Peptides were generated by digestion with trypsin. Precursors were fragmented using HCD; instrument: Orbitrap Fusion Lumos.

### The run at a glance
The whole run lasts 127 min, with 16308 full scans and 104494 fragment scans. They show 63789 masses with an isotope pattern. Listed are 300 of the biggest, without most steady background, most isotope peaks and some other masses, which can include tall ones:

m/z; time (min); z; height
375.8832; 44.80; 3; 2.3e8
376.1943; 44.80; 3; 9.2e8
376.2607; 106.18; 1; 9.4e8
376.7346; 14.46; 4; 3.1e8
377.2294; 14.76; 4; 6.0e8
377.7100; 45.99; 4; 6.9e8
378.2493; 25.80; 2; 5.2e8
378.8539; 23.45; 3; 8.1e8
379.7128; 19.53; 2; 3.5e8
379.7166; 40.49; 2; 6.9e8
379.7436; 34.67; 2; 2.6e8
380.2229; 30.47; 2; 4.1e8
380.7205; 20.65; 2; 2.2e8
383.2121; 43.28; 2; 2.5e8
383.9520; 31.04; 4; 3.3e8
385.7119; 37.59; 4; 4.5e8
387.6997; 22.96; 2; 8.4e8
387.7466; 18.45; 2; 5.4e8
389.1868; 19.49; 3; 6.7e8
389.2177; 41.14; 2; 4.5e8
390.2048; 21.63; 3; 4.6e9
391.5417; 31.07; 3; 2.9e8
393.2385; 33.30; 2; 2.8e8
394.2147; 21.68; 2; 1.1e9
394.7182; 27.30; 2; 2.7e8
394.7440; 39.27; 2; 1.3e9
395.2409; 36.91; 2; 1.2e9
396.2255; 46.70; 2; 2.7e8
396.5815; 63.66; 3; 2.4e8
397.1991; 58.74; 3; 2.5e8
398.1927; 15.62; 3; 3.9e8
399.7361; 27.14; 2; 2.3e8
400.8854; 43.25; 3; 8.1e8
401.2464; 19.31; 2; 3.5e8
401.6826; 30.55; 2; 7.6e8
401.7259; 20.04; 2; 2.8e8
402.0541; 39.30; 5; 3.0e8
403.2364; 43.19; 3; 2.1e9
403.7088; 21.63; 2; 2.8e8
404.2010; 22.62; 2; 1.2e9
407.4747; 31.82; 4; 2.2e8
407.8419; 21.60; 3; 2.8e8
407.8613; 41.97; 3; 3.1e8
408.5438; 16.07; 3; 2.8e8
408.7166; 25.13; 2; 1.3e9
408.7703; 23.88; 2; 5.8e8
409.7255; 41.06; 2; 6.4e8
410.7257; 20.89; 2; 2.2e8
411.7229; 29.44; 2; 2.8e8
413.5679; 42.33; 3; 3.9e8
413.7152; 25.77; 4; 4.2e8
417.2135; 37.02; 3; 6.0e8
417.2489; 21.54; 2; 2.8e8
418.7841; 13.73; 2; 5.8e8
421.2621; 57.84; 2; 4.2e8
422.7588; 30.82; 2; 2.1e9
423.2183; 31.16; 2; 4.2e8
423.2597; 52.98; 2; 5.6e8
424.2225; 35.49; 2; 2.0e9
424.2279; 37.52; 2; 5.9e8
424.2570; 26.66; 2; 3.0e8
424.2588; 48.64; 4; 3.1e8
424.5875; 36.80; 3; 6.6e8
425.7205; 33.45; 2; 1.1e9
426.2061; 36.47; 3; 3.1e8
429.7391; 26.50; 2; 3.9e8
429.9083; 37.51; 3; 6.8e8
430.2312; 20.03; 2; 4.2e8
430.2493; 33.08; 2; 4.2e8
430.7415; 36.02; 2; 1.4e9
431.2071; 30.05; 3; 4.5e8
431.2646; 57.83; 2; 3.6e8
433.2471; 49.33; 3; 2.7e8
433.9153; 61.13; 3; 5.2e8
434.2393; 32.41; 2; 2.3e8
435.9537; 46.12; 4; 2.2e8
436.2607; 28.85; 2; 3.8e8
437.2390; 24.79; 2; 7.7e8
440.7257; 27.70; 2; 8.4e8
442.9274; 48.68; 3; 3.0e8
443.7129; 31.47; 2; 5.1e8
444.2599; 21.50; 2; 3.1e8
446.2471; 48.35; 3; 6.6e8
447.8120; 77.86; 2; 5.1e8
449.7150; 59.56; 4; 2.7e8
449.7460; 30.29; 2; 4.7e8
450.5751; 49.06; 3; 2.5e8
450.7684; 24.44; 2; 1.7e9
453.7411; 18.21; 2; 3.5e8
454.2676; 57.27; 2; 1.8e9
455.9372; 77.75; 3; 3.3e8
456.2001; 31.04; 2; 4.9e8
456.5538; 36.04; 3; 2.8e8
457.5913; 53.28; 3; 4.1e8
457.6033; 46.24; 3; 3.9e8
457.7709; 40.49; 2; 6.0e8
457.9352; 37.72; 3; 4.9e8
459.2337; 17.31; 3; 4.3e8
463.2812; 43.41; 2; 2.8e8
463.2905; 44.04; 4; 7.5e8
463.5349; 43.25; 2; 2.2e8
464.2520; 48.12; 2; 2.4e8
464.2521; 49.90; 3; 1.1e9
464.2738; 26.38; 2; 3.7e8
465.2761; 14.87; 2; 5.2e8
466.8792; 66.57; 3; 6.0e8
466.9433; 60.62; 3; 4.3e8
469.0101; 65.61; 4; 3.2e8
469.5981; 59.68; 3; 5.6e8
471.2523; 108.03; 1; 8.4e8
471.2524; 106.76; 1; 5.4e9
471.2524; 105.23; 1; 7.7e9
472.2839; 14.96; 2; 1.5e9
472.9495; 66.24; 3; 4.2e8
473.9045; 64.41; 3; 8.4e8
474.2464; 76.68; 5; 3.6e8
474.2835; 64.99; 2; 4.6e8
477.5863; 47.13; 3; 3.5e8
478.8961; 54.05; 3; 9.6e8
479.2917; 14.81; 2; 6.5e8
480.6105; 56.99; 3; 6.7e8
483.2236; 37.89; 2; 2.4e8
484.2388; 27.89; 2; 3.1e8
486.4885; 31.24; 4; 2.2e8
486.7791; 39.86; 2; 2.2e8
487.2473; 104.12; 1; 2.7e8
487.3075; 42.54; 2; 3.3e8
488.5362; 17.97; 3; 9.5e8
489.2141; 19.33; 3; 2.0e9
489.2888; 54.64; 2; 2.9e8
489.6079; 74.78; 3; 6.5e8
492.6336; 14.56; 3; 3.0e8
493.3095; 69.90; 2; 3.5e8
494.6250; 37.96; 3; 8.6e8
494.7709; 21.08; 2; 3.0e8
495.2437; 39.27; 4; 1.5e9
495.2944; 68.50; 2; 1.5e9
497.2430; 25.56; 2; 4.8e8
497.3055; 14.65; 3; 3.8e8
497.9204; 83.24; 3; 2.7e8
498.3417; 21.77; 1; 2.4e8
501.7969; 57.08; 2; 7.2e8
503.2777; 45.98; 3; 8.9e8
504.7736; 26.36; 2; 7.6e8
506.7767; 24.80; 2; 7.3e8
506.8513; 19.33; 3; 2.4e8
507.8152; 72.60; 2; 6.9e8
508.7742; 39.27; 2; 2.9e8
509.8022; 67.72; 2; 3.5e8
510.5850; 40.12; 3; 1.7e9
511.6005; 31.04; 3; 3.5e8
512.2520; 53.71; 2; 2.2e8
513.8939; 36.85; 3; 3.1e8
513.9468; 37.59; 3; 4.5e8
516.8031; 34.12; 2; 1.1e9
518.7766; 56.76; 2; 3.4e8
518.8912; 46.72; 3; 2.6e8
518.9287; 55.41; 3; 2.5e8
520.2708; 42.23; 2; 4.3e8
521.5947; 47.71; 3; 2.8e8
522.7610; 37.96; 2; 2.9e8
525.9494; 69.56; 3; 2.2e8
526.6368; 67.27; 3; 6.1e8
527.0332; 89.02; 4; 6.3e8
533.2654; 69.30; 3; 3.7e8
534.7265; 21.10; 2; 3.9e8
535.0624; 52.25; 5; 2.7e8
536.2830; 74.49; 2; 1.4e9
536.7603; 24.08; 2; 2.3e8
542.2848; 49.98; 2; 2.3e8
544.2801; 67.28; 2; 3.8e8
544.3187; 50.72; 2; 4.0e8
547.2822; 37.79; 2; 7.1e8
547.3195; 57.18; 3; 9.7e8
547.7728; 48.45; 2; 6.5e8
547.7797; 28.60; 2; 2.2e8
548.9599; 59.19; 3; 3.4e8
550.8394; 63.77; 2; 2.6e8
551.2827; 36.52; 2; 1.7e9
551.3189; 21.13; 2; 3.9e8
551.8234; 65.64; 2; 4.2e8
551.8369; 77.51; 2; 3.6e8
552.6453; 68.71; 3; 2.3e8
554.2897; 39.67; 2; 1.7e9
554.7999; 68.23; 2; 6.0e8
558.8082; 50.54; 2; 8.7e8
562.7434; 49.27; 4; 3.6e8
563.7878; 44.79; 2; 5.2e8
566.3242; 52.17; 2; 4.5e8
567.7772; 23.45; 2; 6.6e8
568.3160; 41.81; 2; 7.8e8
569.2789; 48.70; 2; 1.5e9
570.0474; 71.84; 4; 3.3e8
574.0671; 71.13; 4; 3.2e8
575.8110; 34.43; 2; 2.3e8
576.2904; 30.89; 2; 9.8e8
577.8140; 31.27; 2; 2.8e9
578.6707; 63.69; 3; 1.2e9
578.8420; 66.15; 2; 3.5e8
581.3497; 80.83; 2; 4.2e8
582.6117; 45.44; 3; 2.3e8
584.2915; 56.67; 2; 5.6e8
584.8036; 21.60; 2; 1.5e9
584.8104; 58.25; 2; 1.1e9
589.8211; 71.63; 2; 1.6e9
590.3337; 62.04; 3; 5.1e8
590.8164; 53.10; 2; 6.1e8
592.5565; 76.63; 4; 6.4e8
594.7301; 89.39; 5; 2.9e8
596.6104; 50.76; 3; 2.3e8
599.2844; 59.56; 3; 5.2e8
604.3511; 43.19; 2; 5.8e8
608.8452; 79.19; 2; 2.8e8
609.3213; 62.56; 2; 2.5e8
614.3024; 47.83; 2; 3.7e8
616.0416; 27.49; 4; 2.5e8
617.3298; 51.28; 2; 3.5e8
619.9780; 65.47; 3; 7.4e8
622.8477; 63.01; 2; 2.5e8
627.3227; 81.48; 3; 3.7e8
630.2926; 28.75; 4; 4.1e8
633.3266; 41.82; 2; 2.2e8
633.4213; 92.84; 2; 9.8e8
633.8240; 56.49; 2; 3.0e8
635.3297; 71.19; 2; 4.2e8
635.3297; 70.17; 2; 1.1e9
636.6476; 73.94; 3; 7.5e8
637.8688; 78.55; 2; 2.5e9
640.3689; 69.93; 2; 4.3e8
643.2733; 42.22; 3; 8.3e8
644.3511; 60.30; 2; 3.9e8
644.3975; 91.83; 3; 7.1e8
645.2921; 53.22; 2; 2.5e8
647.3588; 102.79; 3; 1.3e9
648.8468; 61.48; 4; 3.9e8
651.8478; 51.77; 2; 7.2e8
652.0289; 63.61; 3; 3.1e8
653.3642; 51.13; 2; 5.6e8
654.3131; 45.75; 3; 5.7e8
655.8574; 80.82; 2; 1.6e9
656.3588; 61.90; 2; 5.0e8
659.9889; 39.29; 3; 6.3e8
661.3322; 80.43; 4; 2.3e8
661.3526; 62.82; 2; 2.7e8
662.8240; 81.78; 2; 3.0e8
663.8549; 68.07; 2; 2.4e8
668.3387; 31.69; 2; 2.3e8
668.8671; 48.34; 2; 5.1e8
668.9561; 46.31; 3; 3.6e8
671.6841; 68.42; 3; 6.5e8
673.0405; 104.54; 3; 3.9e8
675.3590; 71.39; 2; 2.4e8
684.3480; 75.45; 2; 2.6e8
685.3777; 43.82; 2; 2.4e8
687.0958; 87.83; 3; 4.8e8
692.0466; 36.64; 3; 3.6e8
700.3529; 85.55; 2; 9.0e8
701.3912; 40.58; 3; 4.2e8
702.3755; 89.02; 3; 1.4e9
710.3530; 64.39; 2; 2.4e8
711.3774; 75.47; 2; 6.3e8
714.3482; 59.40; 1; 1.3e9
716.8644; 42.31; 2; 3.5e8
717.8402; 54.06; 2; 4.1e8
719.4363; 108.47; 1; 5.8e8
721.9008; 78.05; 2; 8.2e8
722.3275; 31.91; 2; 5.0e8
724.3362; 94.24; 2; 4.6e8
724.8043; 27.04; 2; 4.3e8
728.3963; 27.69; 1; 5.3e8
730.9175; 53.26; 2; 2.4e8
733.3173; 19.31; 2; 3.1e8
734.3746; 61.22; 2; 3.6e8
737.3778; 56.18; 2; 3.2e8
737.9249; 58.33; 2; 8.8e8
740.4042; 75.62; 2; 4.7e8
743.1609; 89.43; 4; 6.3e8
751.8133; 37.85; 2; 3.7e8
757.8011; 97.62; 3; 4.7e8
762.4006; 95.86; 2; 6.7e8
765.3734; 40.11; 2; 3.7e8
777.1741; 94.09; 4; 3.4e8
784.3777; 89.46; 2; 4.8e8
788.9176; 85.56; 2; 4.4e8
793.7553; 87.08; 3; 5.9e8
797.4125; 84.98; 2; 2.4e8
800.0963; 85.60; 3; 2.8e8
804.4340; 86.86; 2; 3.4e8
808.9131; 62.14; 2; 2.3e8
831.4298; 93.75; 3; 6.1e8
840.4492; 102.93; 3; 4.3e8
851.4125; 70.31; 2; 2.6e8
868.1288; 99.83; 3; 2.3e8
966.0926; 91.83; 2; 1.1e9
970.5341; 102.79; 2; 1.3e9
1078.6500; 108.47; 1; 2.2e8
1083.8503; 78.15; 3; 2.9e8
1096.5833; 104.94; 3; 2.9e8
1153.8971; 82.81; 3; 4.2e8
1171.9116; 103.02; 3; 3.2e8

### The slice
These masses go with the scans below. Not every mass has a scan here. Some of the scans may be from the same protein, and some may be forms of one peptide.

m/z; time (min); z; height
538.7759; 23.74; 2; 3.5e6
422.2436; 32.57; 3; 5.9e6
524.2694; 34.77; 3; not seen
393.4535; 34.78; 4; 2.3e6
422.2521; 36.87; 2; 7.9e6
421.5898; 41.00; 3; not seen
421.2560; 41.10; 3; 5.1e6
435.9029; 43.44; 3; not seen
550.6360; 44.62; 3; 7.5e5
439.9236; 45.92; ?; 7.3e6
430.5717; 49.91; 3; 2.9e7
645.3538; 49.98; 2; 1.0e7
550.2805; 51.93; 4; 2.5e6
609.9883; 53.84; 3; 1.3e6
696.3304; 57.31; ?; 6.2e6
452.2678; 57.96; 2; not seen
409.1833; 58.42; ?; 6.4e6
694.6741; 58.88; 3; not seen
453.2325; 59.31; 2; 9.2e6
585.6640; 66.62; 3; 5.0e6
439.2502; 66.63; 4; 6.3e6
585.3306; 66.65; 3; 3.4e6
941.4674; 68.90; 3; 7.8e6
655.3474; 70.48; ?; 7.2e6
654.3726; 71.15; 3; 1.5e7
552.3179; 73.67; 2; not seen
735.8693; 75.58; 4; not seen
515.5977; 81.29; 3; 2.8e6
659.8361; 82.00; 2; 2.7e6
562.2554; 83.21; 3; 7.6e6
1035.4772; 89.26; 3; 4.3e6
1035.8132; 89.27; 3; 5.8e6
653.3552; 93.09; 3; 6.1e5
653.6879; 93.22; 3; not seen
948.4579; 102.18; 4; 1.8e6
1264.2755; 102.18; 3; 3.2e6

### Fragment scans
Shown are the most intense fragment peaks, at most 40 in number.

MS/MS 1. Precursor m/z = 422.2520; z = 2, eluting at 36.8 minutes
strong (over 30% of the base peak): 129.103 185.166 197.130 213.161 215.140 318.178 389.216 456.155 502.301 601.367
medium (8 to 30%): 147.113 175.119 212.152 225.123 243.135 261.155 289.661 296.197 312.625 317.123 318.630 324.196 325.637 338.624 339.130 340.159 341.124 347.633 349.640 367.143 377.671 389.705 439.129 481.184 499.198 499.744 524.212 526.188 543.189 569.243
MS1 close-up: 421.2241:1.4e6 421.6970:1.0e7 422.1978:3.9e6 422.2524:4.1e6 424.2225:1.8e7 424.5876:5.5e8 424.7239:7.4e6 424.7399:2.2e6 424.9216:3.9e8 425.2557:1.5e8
Annotation: {"147.113": "y1+ +K", "261.155": "y2+ +N", "318.178": "y3+ +G", "389.216": "y4+ +A", "502.301": "y5+ +L", "601.367": "y6+ +V", "243.135": "b2+ +EL", "129.103": "y1-H2O+", "225.123": "b2-H2O+", "324.196": "b3-H2O+", "215.140": "a2+"}
First choice: ELVLAGNK
Confidence: almost certain
Alternative assignments: none

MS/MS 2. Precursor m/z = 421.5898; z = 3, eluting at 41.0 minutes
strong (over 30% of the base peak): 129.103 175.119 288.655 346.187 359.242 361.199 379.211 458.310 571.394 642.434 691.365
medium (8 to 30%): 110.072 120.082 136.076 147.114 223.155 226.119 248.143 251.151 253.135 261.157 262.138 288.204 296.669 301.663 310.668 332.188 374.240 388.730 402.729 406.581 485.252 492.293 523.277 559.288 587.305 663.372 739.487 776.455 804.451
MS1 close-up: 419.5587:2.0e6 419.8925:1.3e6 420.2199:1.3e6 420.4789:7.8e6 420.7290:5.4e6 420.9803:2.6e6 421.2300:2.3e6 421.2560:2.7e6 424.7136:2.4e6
Annotation: {"175.119": "y1+ +R", "288.204": "y2+ +L", "359.242": "y3+ +A", "458.310": "y4+ +V", "571.394": "y5+ +L", "642.434": "y6+ +A", "739.487": "y7+ +P", "523.277": "b4+", "262.138": "b4++", "310.668": "b5++ +P", "691.365": "b6+ +A", "346.187": "b6++", "804.451": "b7+ +L", "402.729": "b7++", "253.135": "b4-H2O++", "301.663": "b5-H2O++", "663.372": "a6+", "776.455": "a7+", "110.072": "H immonium"}
First choice: HRQTPALVALR isolated at M+1
Confidence: almost certain
Alternative assignments: none

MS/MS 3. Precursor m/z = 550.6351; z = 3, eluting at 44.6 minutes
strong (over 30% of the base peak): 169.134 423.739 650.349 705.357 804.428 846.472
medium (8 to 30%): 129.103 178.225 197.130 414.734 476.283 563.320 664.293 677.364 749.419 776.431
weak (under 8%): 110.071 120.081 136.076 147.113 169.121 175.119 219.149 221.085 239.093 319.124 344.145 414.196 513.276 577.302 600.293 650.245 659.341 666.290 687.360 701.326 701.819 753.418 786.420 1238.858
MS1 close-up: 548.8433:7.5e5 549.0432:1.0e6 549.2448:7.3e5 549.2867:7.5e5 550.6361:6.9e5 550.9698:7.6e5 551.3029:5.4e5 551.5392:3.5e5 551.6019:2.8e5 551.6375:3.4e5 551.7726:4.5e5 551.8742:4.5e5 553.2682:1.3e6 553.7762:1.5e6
Annotation: {"175.119": "y1+ +R", "476.283": "y4+ +TIS", "563.320": "y5+ +S", "650.349": "y6+ +S", "749.419": "y7+ +V", "846.472": "y8+ +P", "423.739": "y8++", "577.302": "b5+", "705.357": "b7+ +AG", "804.428": "b8+ +V", "414.734": "y8-H2O++", "786.420": "b8-H2O+", "677.364": "a7+", "776.431": "a8+", "169.134": "internal VP-CO", "197.130": "internal VP", "136.076": "Y immonium"}
First choice: KYVGEAGVPVSSTISR
Confidence: almost certain
Alternative assignments: none

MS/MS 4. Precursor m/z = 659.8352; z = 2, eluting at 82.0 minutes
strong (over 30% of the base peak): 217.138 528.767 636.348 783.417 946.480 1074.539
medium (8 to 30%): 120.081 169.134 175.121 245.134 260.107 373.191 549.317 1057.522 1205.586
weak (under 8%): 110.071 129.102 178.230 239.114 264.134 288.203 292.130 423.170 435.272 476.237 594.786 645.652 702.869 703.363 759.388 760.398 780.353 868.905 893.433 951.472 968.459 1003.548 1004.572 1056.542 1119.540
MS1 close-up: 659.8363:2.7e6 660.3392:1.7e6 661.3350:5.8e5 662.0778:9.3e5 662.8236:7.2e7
Annotation: {"175.121": "y1+ +R", "288.203": "y2+ +I", "435.272": "y3+ +F", "549.317": "y4+ +N", "636.348": "y5+ +S", "783.417": "y6+ +F", "946.480": "y7+ +Y", "1074.539": "y8+ +Q", "1205.586": "y9+ +M", "245.134": "b2+ +IM", "373.191": "b3+ +Q", "1057.522": "y8-NH3+", "528.767": "y8-H2O++", "594.786": "y9-NH3++", "217.138": "a2+", "260.107": "internal MQ", "264.134": "internal QY-CO", "292.130": "internal QY", "423.170": "internal MQY", "120.081": "F immonium"}
First choice: IMQYFSNFIR
Confidence: almost certain
Alternative assignments: none

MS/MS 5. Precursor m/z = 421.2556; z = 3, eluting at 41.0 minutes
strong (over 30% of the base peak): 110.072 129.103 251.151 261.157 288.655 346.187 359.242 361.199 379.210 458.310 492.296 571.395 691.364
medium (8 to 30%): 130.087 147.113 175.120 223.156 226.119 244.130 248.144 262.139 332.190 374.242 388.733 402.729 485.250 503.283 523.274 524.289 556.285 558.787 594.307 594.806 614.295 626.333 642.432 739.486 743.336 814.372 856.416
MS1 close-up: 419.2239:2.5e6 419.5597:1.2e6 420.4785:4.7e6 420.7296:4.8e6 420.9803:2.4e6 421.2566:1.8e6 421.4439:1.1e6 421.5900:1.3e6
Annotation: {"175.120": "y1+ +R", "359.242": "y3+ +AL", "458.310": "y4+ +V", "571.395": "y5+ +L", "642.432": "y6+ +A", "739.486": "y7+ +P", "523.274": "b4+", "262.139": "b4++", "691.364": "b6+ +PA", "346.187": "b6++", "402.729": "b7++ +L", "110.072": "H immonium"}
First choice: HRQTPALVALR
Confidence: almost certain
Alternative assignments: none
Probable second peptide in the scan: HLQLAVRNDEELNK (4+), giving y1+ 147.113, b2+ 251.151, y2+ 261.157, y3+ 374.242, b3+ 379.210, b4+ 492.296, y4+ 503.283

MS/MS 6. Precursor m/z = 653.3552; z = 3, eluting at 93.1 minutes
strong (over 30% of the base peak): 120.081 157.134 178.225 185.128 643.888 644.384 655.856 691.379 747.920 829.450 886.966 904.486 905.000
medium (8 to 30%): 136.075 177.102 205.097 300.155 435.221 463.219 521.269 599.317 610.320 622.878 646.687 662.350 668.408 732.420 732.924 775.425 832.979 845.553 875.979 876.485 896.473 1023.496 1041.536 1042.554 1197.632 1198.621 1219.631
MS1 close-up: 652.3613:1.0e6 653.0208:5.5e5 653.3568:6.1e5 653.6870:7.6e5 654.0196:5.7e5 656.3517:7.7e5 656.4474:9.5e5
Annotation: {"662.350": "y6+", "775.425": "y7+ +L", "904.486": "y8+ +E", "1041.536": "y9+ +H", "521.269": "y9++", "1197.632": "y11+ +GV", "599.317": "y11++", "655.856": "y12++ +I", "691.379": "y13++ +A", "747.920": "y14++ +L", "829.450": "y15++ +Y", "886.966": "y16++ +D", "185.128": "b2+ +AL", "300.155": "b3+ +D", "463.219": "b4+ +Y", "157.134": "a2+", "136.075": "Y immonium"}
First choice: ALDYLAIGVHELASISER isolated at M+1
Confidence: almost certain
Alternative assignments: none

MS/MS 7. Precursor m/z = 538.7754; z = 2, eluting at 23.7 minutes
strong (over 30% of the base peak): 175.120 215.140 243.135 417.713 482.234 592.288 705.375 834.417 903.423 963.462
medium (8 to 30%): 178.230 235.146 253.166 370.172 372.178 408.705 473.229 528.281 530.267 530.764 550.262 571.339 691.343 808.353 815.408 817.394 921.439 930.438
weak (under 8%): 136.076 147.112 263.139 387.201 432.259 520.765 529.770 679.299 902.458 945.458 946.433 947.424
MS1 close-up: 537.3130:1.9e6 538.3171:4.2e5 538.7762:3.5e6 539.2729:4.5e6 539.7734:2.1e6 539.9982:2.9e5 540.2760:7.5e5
Annotation: {"147.112": "y1+ +K", "432.259": "y3+ +RE", "592.288": "y4+ +C(cam)", "705.375": "y5+ +I", "834.417": "y6+ +E", "417.713": "y6++", "963.462": "y7+ +E", "482.234": "y7++", "243.135": "b2+ +LE", "372.178": "b3+ +E", "930.438": "b7+", "817.394": "y6-NH3+", "408.705": "y6-H2O++", "945.458": "y7-H2O+", "946.433": "y7-NH3+", "473.229": "y7-H2O++", "215.140": "a2+", "529.770": "precursor-H2O++", "530.267": "precursor-NH3++"}
First choice: LEEIC(cam)REK
Confidence: almost certain
Alternative assignments: none

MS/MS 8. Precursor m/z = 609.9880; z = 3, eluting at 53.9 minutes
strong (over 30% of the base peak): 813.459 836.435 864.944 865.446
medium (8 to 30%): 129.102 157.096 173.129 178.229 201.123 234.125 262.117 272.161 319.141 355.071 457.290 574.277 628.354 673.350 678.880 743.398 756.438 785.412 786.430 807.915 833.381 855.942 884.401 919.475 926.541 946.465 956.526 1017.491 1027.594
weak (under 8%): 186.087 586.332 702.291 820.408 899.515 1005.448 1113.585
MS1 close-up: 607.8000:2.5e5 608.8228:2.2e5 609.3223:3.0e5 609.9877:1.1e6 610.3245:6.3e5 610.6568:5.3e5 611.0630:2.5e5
Annotation: {"457.290": "y4+", "586.332": "y5+ +E", "756.438": "y7+ +GL", "813.459": "y8+ +G", "926.541": "y9+ +I", "1027.594": "y10+ +T", "628.354": "y12++ +EV", "678.880": "y13++ +T", "743.398": "y14++ +E", "807.915": "y15++ +E", "836.435": "y16++ +G", "864.944": "y17++ +G", "157.096": "b2+ +VG", "702.291": "b7+", "855.942": "y17-H2O++", "884.401": "b9-H2O+", "129.102": "a2+", "173.129": "internal VT-CO", "201.123": "internal VT", "272.161": "internal TIG", "865.446": "y17++ isotope"}
First choice: VGGEETEVTIGGLEPGRK
Confidence: almost certain
Alternative assignments: none

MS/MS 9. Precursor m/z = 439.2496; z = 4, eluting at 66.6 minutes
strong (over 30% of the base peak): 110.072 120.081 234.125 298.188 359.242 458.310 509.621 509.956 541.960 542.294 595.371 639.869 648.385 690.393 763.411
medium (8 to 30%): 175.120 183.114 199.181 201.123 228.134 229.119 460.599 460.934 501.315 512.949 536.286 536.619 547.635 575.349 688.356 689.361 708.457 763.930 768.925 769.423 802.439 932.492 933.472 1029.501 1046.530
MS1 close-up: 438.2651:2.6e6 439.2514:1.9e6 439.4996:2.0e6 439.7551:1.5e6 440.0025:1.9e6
Annotation: {"175.120": "y1+ +R", "359.242": "y3+ +AL", "458.310": "y4+ +V", "595.371": "y5+ +H", "298.188": "y5++", "708.457": "y6+ +L", "575.349": "y10++", "639.869": "y11++ +E", "690.393": "y12++ +T", "460.599": "y12+++", "763.930": "y13++ +F", "509.621": "y13+++", "547.635": "y14+++ +N", "228.134": "b2+ +IN", "1046.530": "b9+", "1029.501": "b9-NH3+", "110.072": "H immonium", "120.081": "F immonium", "460.934": "y12+++ isotope", "509.956": "y13+++ isotope"}
First choice: INFTEDRAVLHVALR
Confidence: almost certain
Alternative assignments: none

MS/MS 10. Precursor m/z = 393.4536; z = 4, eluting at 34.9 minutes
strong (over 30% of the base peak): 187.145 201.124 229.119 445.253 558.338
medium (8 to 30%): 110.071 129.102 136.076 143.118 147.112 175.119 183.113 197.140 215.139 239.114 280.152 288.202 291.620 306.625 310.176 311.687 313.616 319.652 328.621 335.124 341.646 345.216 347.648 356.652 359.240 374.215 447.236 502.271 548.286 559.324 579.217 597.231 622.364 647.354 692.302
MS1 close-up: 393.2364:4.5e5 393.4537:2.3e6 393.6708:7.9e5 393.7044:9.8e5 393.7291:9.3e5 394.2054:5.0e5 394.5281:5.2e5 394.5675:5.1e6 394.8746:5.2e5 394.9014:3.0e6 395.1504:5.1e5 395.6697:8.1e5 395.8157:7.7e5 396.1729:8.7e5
Annotation: {"147.112": "y1+ +K", "310.176": "y2+ +Y", "447.236": "y3+ +H", "548.286": "y4+ +T", "647.354": "y5+ +V", "215.139": "b2+ +TL", "129.102": "y1-H2O+", "187.145": "a2+", "110.071": "H immonium", "136.076": "Y immonium"}
First choice: TLEQHDSIVTHYK
Confidence: almost certain
Alternative assignments: none

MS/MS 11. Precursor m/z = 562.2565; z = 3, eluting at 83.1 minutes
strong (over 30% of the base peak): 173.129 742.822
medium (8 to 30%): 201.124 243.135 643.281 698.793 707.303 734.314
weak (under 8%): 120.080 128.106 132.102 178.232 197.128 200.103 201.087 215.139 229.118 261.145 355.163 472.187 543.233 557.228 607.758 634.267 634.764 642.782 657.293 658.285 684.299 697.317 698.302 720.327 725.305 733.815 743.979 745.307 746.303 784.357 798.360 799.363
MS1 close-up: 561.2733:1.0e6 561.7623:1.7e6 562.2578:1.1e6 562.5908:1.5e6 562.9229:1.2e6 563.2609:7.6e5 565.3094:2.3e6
Annotation: {"799.363": "y7+", "784.357": "y14++", "720.327": "b7+"}
First choice: NSYVAGQYDDTASYK isolated at M+3
Confidence: less likely
Alternative assignments: none

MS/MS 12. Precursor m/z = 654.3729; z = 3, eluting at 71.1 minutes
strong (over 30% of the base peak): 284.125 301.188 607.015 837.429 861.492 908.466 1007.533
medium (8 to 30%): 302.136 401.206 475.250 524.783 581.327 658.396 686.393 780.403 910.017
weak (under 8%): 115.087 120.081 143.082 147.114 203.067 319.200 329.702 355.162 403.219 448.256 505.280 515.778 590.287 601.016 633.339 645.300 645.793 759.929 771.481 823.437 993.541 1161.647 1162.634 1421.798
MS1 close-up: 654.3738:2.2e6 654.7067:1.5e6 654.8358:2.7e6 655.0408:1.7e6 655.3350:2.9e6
Annotation: {"147.114": "y1+ +K", "301.188": "y3+ +PG", "448.256": "y4+ +F", "658.396": "y6+ +PL", "329.702": "y6++", "771.481": "y7+ +L", "861.492": "y18++", "910.017": "y19++ +P", "607.015": "y19+++", "143.082": "b2+ +AA", "115.087": "a2+", "120.081": "F immonium"}
First choice: AAPPTRPGAGAGSVLPLFPGK
Confidence: highly likely
Alternative assignments: none

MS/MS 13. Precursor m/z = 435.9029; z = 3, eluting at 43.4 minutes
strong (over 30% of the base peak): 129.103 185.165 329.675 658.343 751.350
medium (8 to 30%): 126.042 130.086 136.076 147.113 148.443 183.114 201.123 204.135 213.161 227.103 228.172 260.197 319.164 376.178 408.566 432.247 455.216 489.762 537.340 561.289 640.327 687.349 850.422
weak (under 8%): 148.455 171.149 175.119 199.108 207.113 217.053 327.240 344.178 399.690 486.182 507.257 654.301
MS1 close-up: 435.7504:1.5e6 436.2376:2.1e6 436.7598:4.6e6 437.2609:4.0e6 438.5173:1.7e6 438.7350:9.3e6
Annotation: {"147.113": "y1+ +K", "507.257": "y4+ +MQT", "654.301": "y5+ +M(ox)", "751.350": "y6+ +P", "376.178": "y6++", "850.422": "y7+ +V", "489.762": "y8++ +K", "129.103": "y1-H2O+", "130.086": "y1-NH3+", "687.349": "y6-CH4SO+", "344.178": "y6-CH4SO++", "537.340": "b5-H2O+", "201.123": "a2+"}
First choice: EVVKVPM(ox)MQTK
Confidence: more likely than not
Alternative assignments: EVVKVPMM(ox)QTK (less likely)

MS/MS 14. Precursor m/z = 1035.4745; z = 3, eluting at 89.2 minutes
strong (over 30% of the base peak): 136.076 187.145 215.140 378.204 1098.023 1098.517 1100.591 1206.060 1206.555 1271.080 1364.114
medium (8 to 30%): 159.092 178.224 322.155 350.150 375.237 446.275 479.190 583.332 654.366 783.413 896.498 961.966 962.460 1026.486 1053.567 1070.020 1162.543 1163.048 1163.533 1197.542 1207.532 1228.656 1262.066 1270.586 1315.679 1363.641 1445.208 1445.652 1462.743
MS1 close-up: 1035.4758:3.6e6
Annotation: {"375.237": "y3+ +SLR", "446.275": "y4+ +A", "583.332": "y5+ +H", "654.366": "y6+ +A", "783.413": "y7+ +E", "896.498": "y8+ +L", "1100.591": "y10+ +GF", "1228.656": "y11+ +Q", "1315.679": "y12+ +S", "1462.743": "y13+ +F", "961.966": "y17++", "1026.486": "y18++ +Q(deam)", "1070.020": "y19++ +S", "1098.517": "y20++ +G", "1163.048": "y21++ +E", "1206.555": "y22++ +S", "1271.080": "y23++ +E", "1364.114": "y24++ +W", "1445.652": "y25++ +Y", "215.140": "b2+ +TL", "378.204": "b3+ +Y", "1197.542": "y22-H2O++", "1262.066": "y23-H2O++", "187.145": "a2+", "322.155": "internal YW-CO", "350.150": "internal YW", "136.076": "Y immonium", "159.092": "W immonium", "962.460": "y17++ isotope"}
First choice: TLYWESEGSQ(deam)AEMEFSQGFLEAHASLR
Confidence: highly likely
Alternative assignments: none

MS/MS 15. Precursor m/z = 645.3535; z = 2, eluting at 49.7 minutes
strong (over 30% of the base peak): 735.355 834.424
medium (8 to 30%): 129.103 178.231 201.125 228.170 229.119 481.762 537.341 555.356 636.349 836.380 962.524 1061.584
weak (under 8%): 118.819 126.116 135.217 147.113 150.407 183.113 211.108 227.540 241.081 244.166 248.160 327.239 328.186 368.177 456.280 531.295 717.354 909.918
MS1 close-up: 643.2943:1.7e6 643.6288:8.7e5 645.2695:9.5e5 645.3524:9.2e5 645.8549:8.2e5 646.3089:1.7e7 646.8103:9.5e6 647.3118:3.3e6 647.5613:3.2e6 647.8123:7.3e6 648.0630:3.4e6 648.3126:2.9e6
Annotation: {"147.113": "y1+ +K", "248.160": "y2+ +T", "735.355": "y6+", "368.177": "y6++", "834.424": "y7+ +V", "962.524": "y8+ +K", "481.762": "y8++", "1061.584": "y9+ +V", "531.295": "y9++", "229.119": "b2+ +EV", "328.186": "b3+ +V", "456.280": "b4+ +K", "555.356": "b5+ +V", "129.103": "y1-H2O+", "717.354": "y6-H2O+", "211.108": "b2-H2O+", "537.341": "b5-H2O+", "201.125": "a2+", "636.349": "precursor-H2O++", "228.170": "internal VK", "327.239": "internal VVK"}
First choice: EVVKVPMMQTK
Confidence: almost certain
Alternative assignments: none

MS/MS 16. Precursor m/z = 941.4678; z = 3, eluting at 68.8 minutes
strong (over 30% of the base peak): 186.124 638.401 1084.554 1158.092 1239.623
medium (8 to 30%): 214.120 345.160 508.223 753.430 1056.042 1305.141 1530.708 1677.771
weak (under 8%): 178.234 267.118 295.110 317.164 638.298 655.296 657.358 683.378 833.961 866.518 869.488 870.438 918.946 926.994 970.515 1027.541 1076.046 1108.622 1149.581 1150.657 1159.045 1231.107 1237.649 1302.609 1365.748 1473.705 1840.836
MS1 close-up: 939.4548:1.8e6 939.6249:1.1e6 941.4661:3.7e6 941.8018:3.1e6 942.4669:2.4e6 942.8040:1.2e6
Annotation: {"638.401": "y6+", "753.430": "y7+ +D", "866.518": "y8+ +I", "1108.622": "y10+ +NQ", "1237.649": "y11+ +E", "1365.748": "y12+ +K", "683.378": "y12++", "833.961": "y15++ +STI", "869.488": "y16++ +A", "926.994": "y17++ +D", "970.515": "y18++ +S", "1027.541": "y19++ +N", "1056.042": "y20++ +G", "1084.554": "y21++ +G", "1158.092": "y22++ +F", "1239.623": "y23++ +Y", "1305.141": "y24++ +M", "214.120": "b2+ +NV", "345.160": "b3+ +M", "508.223": "b4+ +Y", "655.296": "b5+ +F", "1076.046": "y21-NH3++", "1149.581": "y22-NH3++", "1231.107": "y23-NH3++", "186.124": "a2+", "317.164": "a3+", "267.118": "internal MY-CO", "295.110": "internal MY"}
First choice: NVMYFGGNSDASTIKENQIDPPVVAR
Confidence: almost certain
Alternative assignments: none

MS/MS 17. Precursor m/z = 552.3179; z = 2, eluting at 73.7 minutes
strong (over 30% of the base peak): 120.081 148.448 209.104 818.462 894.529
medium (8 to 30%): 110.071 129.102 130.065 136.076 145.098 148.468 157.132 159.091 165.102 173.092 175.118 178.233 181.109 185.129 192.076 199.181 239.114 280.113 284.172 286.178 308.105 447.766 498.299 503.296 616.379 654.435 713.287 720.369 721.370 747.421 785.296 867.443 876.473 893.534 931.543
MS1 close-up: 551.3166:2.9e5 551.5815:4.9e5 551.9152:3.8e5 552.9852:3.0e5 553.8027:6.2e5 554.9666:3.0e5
Annotation: {"175.118": "y1+ +R", "503.296": "y5+", "616.379": "y6+ +L", "747.421": "y7+ +M", "818.462": "y8+ +A", "931.543": "y9+ +L", "173.092": "b2+ +TA", "286.178": "b3+ +L", "145.098": "a2+"}
First choice: TALAMLSLGAR
Confidence: almost certain
Alternative assignments: none

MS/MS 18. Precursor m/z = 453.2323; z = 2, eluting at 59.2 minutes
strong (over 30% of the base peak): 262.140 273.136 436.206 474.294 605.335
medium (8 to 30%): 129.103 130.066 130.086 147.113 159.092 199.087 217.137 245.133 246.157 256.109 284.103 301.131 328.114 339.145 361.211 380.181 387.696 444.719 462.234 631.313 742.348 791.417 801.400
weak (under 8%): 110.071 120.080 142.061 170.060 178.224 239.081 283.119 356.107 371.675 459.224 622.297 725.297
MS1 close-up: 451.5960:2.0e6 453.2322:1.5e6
Annotation: {"147.113": "y1+ +K", "262.140": "y2+ +D", "361.211": "y3+ +V", "474.294": "y4+ +L", "605.335": "y5+ +M", "791.417": "y6+ +W", "301.131": "b2+ +NW", "129.103": "y1-H2O+", "130.086": "y1-NH3+", "387.696": "y6-NH3++", "283.119": "b2-H2O+", "284.103": "b2-NH3+", "273.136": "a2+", "444.719": "precursor-NH3++", "217.137": "internal ML-CO", "245.133": "internal ML", "159.092": "W immonium"}
First choice: NWMLVDK
Confidence: almost certain
Alternative assignments: none

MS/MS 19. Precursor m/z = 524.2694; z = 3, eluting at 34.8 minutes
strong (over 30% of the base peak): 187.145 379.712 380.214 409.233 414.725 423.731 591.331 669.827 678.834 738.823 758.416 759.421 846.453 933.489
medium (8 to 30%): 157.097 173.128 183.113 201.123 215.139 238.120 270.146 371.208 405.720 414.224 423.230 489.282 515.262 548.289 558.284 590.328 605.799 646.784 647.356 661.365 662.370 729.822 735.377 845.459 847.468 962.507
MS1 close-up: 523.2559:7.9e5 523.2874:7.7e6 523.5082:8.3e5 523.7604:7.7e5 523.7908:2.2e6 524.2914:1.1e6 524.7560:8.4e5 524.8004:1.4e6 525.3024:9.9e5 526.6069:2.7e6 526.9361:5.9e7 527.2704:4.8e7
Same neutral mass as scan 10, at another charge and at about the same time. Shared peaks include that scan's b2+, y4+ and y5+.
Annotation: {"548.289": "y4+", "647.356": "y5+ +V", "847.468": "y7+ +SI", "962.507": "y8+ +D", "678.834": "y11++ +EQH", "735.377": "y12++ +L", "215.139": "b2+ +TL", "605.799": "y10-NH3++", "669.827": "y11-H2O++", "187.145": "a2+"}
First choice: TLEQHDSIVTHYK
Confidence: almost certain
Alternative assignments: none

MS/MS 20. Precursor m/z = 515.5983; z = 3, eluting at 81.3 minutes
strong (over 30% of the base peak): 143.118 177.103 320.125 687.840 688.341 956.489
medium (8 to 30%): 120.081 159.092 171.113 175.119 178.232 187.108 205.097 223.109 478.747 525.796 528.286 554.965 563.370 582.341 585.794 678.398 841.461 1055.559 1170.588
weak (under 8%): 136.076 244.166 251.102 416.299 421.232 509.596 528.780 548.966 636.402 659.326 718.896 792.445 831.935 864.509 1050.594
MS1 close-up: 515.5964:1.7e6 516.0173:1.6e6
Annotation: {"175.119": "y1+ +R", "416.299": "y3+ +LK", "563.370": "y4+ +F", "678.398": "y5+ +D", "841.461": "y6+ +Y", "421.232": "y6++", "956.489": "y7+ +D", "478.747": "y7++", "1055.559": "y8+ +V", "528.286": "y8++", "1170.588": "y9+ +D", "585.794": "y9++", "659.326": "y10++ +F", "687.840": "y11++ +G", "171.113": "b2+ +GI", "143.118": "a2+", "509.596": "precursor-H2O+++", "177.103": "internal GF-CO", "205.097": "internal GF", "320.125": "internal GFD", "120.081": "F immonium", "136.076": "Y immonium", "688.341": "y11++ isotope"}
First choice: GIGFDVDYDFLKR
Confidence: almost certain
Alternative assignments: none

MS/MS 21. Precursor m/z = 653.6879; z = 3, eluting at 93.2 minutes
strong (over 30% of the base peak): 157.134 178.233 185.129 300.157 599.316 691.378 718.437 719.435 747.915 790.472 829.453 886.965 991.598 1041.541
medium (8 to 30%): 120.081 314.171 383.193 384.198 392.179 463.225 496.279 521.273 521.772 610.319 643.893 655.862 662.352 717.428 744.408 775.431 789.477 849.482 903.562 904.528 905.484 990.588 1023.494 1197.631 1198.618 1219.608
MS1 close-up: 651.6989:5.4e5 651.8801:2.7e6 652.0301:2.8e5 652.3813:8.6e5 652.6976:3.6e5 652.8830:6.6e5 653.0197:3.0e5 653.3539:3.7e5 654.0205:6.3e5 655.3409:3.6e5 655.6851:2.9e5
Annotation: {"662.352": "y6+", "775.431": "y7+ +L", "1041.541": "y9+ +HE", "521.273": "y9++", "1197.631": "y11+ +GV", "599.316": "y11++", "655.862": "y12++ +I", "691.378": "y13++ +A", "747.915": "y14++ +L", "829.453": "y15++ +Y", "886.965": "y16++ +D", "185.129": "b2+ +AL", "300.157": "b3+ +D", "463.225": "b4+ +Y", "157.134": "a2+", "314.171": "internal ELA", "521.772": "y9++ isotope"}
First choice: ALDYLAIGVHELASISER isolated at M+2
Confidence: almost certain
Alternative assignments: none

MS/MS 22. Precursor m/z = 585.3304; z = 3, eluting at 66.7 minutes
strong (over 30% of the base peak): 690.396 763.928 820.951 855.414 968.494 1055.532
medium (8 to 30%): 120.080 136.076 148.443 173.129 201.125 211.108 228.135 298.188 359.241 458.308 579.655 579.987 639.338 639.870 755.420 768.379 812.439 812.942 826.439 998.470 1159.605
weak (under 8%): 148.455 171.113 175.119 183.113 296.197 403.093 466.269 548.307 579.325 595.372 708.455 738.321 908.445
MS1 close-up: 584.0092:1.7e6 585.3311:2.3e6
Same neutral mass as scan 9, at another charge and at about the same time. Shared peaks include scan 9's y3+, y4+, y5+, y5++, y6+, y11++, y12++ and y13++.
Annotation: {"175.119": "y1+ +R", "359.241": "y3+ +AL", "458.308": "y4+ +V", "595.372": "y5+ +H", "298.188": "y5++", "708.455": "y6+ +L", "639.870": "y11++", "690.396": "y12++ +T", "763.928": "y13++ +F", "820.951": "y14++ +N", "228.135": "b2+ +IN", "1159.605": "b10+", "755.420": "y13-NH3++", "812.439": "y14-NH3++", "211.108": "b2-NH3+", "579.325": "precursor-H2O+++", "579.655": "precursor-NH3+++", "171.113": "internal AV", "120.080": "F immonium", "579.987": "precursor-NH3+++ isotope", "812.942": "y14-NH3++ isotope"}
First choice: INFTEDRAVLHVALR
Confidence: almost certain
Alternative assignments: none

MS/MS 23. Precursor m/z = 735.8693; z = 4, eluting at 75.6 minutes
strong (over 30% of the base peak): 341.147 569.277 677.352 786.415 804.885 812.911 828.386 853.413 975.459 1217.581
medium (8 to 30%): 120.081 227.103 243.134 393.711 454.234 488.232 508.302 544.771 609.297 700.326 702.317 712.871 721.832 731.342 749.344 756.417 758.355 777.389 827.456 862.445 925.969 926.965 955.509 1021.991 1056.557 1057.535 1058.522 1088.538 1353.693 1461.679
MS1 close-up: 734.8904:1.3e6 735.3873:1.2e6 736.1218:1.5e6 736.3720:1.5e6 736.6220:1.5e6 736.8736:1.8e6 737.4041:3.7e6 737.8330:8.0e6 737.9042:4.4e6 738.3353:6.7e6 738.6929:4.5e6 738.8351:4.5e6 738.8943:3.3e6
Annotation: {"508.302": "y4+", "756.417": "y6+ +TF", "827.456": "y7+ +A", "955.509": "y8+ +Q", "1056.557": "y9+ +T", "1353.693": "y12+ +PEA", "677.352": "y12++", "712.871": "y13++ +A", "777.389": "y14++ +E", "812.911": "y15++ +A", "862.445": "y16++ +V", "926.965": "y17++ +E", "700.326": "b6+", "828.386": "b7+ +Q", "975.459": "b8+ +F", "488.232": "b8++", "1088.538": "b9+ +L", "544.771": "b9++", "1217.581": "b10+ +E", "609.297": "b10++", "227.103": "internal PE", "243.134": "internal LE", "120.081": "F immonium"}
First choice: RLEGEDQFLEVAEAPEATQATFPVHR
Confidence: almost certain
Alternative assignments: none

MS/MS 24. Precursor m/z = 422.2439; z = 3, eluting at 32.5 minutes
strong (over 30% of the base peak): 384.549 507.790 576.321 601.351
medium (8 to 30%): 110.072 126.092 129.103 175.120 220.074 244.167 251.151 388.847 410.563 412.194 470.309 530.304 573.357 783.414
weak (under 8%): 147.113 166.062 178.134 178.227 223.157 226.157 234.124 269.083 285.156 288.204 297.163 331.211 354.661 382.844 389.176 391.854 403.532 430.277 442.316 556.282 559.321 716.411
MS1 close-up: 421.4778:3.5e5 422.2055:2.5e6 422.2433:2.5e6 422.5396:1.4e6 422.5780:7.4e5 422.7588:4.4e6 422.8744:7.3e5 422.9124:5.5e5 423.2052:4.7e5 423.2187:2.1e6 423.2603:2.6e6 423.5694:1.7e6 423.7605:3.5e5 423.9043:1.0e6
Annotation: {"175.120": "y1+ +R", "331.211": "y3+ +GV", "430.277": "y4+ +V", "559.321": "y5+ +E", "507.790": "y9++", "576.321": "y10++ +H", "384.549": "y10+++", "251.151": "b2+ +LH", "223.157": "a2+", "110.072": "H immonium"}
First choice: LHGRLEEVGVR
Confidence: almost certain
Alternative assignments: none

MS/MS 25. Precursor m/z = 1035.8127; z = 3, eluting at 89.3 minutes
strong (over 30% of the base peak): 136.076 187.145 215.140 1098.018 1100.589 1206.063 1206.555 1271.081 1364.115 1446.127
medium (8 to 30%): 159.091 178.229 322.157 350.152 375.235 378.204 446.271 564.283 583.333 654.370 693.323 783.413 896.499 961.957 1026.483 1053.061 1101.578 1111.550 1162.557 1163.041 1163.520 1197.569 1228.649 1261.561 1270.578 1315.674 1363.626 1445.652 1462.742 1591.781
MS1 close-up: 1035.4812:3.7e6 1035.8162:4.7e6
Annotation: {"375.235": "y3+ +SLR", "446.271": "y4+ +A", "583.333": "y5+ +H", "654.370": "y6+ +A", "783.413": "y7+ +E", "896.499": "y8+ +L", "1100.589": "y10+ +GF", "1228.649": "y11+ +Q", "1315.674": "y12+ +S", "1462.742": "y13+ +F", "1591.781": "y14+ +E", "961.957": "y17++ +AEM", "1098.018": "y20++ +GSQ", "1206.063": "y22++ +SE", "1270.578": "y23++ +E", "1363.626": "y24++ +W", "215.140": "b2+ +TL", "378.204": "b3+ +Y", "564.283": "b4+ +W", "693.323": "b5+ +E", "1261.561": "y23-H2O++", "187.145": "a2+", "322.157": "internal YW-CO", "350.152": "internal YW", "136.076": "Y immonium", "159.091": "W immonium", "1206.555": "y22++ isotope", "1271.081": "y23++ isotope"}
First choice: TLYWESEGSQAEMEFSQGFLEAHASLR isolated at M+2
Confidence: almost certain
Alternative assignments: none

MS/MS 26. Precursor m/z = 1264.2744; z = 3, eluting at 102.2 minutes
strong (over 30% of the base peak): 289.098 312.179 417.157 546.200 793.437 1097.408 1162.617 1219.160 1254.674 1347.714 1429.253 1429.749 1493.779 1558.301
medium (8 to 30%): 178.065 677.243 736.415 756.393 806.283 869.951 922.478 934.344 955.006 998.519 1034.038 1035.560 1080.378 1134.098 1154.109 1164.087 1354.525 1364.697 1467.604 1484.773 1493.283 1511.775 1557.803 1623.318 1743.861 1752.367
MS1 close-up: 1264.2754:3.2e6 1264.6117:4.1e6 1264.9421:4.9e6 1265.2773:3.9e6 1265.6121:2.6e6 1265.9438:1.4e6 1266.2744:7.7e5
Annotation: {"312.179": "y2+ +HR", "736.415": "y6+", "793.437": "y7+ +G", "922.478": "y8+ +E", "1035.560": "y9+ +L", "1364.697": "y12+ +TNN", "1511.775": "y13+ +F", "756.393": "y13++", "869.951": "y15++ +NL", "955.006": "y17++ +GI", "998.519": "y18++ +S", "1034.038": "y19++ +A", "1134.098": "y21++ +SL", "1162.617": "y22++ +G", "1219.160": "y23++ +I", "1254.674": "y24++ +A", "1347.714": "y25++ +W", "1429.253": "y26++ +Y", "1493.283": "y27++ +Q", "1557.803": "y28++ +E", "1623.318": "y29++ +M", "289.098": "b2+ +C(cam)Q", "417.157": "b3+ +Q", "546.200": "b4+ +E", "677.243": "b5+ +M", "806.283": "b6+ +E", "934.344": "b7+ +Q", "1097.408": "b8+ +Y", "1354.525": "b10+ +WA", "1467.604": "b11+ +I", "1154.109": "y22-NH3++", "1484.773": "y27-NH3++", "1080.378": "b8-NH3+", "1429.749": "y26++ isotope", "1493.779": "y27++ isotope", "1558.301": "y28++ isotope"}
First choice: C(cam)QQEMEQYWAIGSLASGINLFTNNLEGPVLDHR
Confidence: almost certain
Alternative assignments: none

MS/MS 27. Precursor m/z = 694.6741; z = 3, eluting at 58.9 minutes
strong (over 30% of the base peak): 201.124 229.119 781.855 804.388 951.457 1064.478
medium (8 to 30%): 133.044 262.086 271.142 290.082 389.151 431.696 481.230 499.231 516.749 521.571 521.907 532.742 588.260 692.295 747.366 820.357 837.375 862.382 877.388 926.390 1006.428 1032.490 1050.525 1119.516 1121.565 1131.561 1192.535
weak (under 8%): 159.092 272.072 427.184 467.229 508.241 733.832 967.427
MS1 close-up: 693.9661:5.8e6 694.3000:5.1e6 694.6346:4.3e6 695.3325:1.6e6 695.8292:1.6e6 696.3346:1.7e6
Annotation: {"747.366": "y6+", "804.388": "y7+ +G", "951.457": "y8+ +F", "1050.525": "y9+ +V", "1121.565": "y10+ +A", "862.382": "b7+", "431.696": "b7++", "481.230": "b8++ +V", "1032.490": "b9+ +A", "516.749": "b9++", "1131.561": "b10+ +V", "467.229": "y8-H2O++", "508.241": "b9-NH3++"}
First choice: QNRYDGQVAVFGSDLQER
Confidence: highly likely
Alternative assignments: none
Probable second peptide in the scan: VEC(cam)EPSWQPFQGHC(cam)YR (3+), giving b2+ 229.119, b3+ 389.151, y5+ 692.295, y6+ 820.357, y7+ 967.427, y8+ 1064.478, y9+ 1192.535

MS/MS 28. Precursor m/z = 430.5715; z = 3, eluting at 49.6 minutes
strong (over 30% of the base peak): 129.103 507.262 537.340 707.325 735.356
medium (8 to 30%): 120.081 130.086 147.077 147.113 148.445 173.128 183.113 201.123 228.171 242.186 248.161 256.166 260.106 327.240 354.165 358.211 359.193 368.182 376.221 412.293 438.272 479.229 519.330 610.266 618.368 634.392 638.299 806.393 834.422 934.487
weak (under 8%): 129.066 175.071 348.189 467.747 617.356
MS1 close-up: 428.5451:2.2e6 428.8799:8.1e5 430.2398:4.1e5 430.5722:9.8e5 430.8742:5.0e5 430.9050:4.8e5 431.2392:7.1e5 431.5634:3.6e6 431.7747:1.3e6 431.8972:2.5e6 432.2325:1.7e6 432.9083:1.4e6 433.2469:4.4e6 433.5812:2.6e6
Same neutral mass as scan 15, at another charge and at about the same time. Recurring here: scan 15's y1+, y2+, y6+, y6++ and y7+.
Annotation: {"147.113": "y1+ +K", "248.161": "y2+ +T", "376.221": "y3+ +Q", "507.262": "y4+ +M", "638.299": "y5+ +M", "735.356": "y6+ +P", "368.182": "y6++", "834.422": "y7+ +V", "129.103": "y1-H2O+", "130.086": "y1-NH3+", "358.211": "y3-H2O+", "359.193": "y3-NH3+", "438.272": "b4-H2O+", "537.340": "b5-H2O+", "634.392": "b6-H2O+", "201.123": "a2+", "228.171": "internal VK", "260.106": "internal MQ", "327.240": "internal VVK"}
First choice: EVVKVPMMQTK
Confidence: almost certain
Alternative assignments: none

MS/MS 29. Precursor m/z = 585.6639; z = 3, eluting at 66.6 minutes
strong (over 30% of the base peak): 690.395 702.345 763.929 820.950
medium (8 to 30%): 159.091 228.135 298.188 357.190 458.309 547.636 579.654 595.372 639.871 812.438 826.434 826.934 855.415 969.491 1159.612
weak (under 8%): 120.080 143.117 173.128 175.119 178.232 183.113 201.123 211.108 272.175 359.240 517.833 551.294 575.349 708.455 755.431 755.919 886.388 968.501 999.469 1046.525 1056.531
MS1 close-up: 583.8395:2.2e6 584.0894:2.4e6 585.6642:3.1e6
Annotation: {"175.119": "y1+ +R", "359.240": "y3+ +AL", "458.309": "y4+ +V", "595.372": "y5+ +H", "298.188": "y5++", "708.455": "y6+ +L", "517.833": "y9++ +RAV", "575.349": "y10++ +D", "639.871": "y11++ +E", "690.395": "y12++ +T", "763.929": "y13++ +F", "820.950": "y14++ +N", "547.636": "y14+++", "228.135": "b2+ +IN", "1046.525": "b9+", "1159.612": "b10+ +L", "812.438": "y14-NH3++", "211.108": "b2-NH3+", "357.190": "b3-H2O+", "579.654": "precursor-NH3+++", "120.080": "F immonium"}
First choice: INFTEDRAVLHVALR isolated at M+1
Confidence: almost certain
Alternative assignments: none

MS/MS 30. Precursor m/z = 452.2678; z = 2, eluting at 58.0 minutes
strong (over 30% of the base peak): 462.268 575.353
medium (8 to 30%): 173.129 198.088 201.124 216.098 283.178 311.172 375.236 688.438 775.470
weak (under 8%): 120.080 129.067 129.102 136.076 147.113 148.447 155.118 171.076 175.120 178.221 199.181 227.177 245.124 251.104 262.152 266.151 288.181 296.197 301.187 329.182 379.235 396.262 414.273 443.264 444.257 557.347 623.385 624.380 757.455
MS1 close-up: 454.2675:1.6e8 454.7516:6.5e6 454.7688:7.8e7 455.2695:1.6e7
Annotation: {"175.120": "y1+ +R", "262.152": "y2+ +S", "375.236": "y3+ +L", "462.268": "y4+ +S", "575.353": "y5+ +L", "288.181": "y5++", "688.438": "y6+ +L", "775.470": "y7+ +S", "129.067": "b2+ +GA", "216.098": "b3+ +S", "329.182": "b4+ +L", "245.124": "y2-NH3+", "444.257": "y4-H2O+", "557.347": "y5-H2O+", "757.455": "y7-H2O+", "379.235": "y7-H2O++", "198.088": "b3-H2O+", "311.172": "b4-H2O+", "624.380": "b7-H2O+", "301.187": "a4+", "443.264": "precursor-H2O++", "173.129": "internal SL-CO", "199.181": "internal LL-CO", "201.124": "internal SL", "227.177": "internal LL"}
First choice: GASLLSLSR
Confidence: almost certain
Alternative assignments: none

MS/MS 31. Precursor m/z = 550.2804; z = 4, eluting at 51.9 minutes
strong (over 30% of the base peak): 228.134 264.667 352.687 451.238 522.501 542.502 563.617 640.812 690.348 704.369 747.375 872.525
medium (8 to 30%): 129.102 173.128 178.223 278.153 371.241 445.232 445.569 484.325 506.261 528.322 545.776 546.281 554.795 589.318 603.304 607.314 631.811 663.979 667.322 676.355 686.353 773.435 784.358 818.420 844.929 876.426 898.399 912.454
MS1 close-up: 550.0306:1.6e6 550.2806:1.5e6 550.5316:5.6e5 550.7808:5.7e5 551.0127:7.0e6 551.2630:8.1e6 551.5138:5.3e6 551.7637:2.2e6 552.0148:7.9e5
Annotation: {"278.153": "y2+ +MK", "506.261": "y4+ +VE", "607.314": "y5+ +T", "704.369": "y6+ +P", "352.687": "y6++", "818.420": "y7+ +N", "784.358": "b6+", "912.454": "b7+ +K", "554.795": "b9++ +PV", "640.812": "b11++ +N(deam)G", "690.348": "b12++ +V", "747.375": "b13++ +N", "129.102": "y1-H2O+", "686.353": "y6-H2O+", "546.281": "b9-NH3++", "603.304": "b10-H2O++", "631.811": "b11-H2O++", "545.776": "precursor-NH3++++"}
First choice: C(cam)PSRPWKPVN(deam)GVNPTVEMK isolated at M+1
Confidence: highly likely
Alternative assignments: none

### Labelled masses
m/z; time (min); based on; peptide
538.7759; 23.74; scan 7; LEEIC(cam)REK
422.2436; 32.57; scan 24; LHGRLEEVGVR
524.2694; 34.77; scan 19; TLEQHDSIVTHYK
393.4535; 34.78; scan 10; TLEQHDSIVTHYK
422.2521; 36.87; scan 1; ELVLAGNK
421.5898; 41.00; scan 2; HRQTPALVALR isolated at M+1
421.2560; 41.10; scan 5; HRQTPALVALR
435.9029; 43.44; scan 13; EVVKVPM(ox)MQTK (site uncertain)
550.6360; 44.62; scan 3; KYVGEAGVPVSSTISR
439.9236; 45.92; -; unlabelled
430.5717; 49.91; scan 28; EVVKVPMMQTK
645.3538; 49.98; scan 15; EVVKVPMMQTK
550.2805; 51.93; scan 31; C(cam)PSRPWKPVN(deam)GVNPTVEMK isolated at M+1
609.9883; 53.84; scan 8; VGGEETEVTIGGLEPGRK
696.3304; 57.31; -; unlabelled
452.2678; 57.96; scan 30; GASLLSLSR
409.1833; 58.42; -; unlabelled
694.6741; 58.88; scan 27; QNRYDGQVAVFGSDLQER
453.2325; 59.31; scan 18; NWMLVDK
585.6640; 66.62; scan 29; INFTEDRAVLHVALR isolated at M+1
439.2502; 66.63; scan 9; INFTEDRAVLHVALR
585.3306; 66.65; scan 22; INFTEDRAVLHVALR
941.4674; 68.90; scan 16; NVMYFGGNSDASTIKENQIDPPVVAR
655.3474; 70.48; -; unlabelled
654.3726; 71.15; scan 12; AAPPTRPGAGAGSVLPLFPGK
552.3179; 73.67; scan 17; TALAMLSLGAR
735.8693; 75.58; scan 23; RLEGEDQFLEVAEAPEATQATFPVHR
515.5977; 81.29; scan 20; GIGFDVDYDFLKR
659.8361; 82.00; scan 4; IMQYFSNFIR
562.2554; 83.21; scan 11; NSYVAGQYDDTASYK isolated at M+3 (only a guess)
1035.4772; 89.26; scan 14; TLYWESEGSQ(deam)AEMEFSQGFLEAHASLR
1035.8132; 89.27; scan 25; TLYWESEGSQAEMEFSQGFLEAHASLR isolated at M+2
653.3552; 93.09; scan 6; ALDYLAIGVHELASISER isolated at M+1
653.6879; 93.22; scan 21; ALDYLAIGVHELASISER isolated at M+2
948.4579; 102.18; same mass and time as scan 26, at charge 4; C(cam)QQEMEQYWAIGSLASGINLFTNNLEGPVLDHR
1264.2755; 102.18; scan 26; C(cam)QQEMEQYWAIGSLASGINLFTNNLEGPVLDHR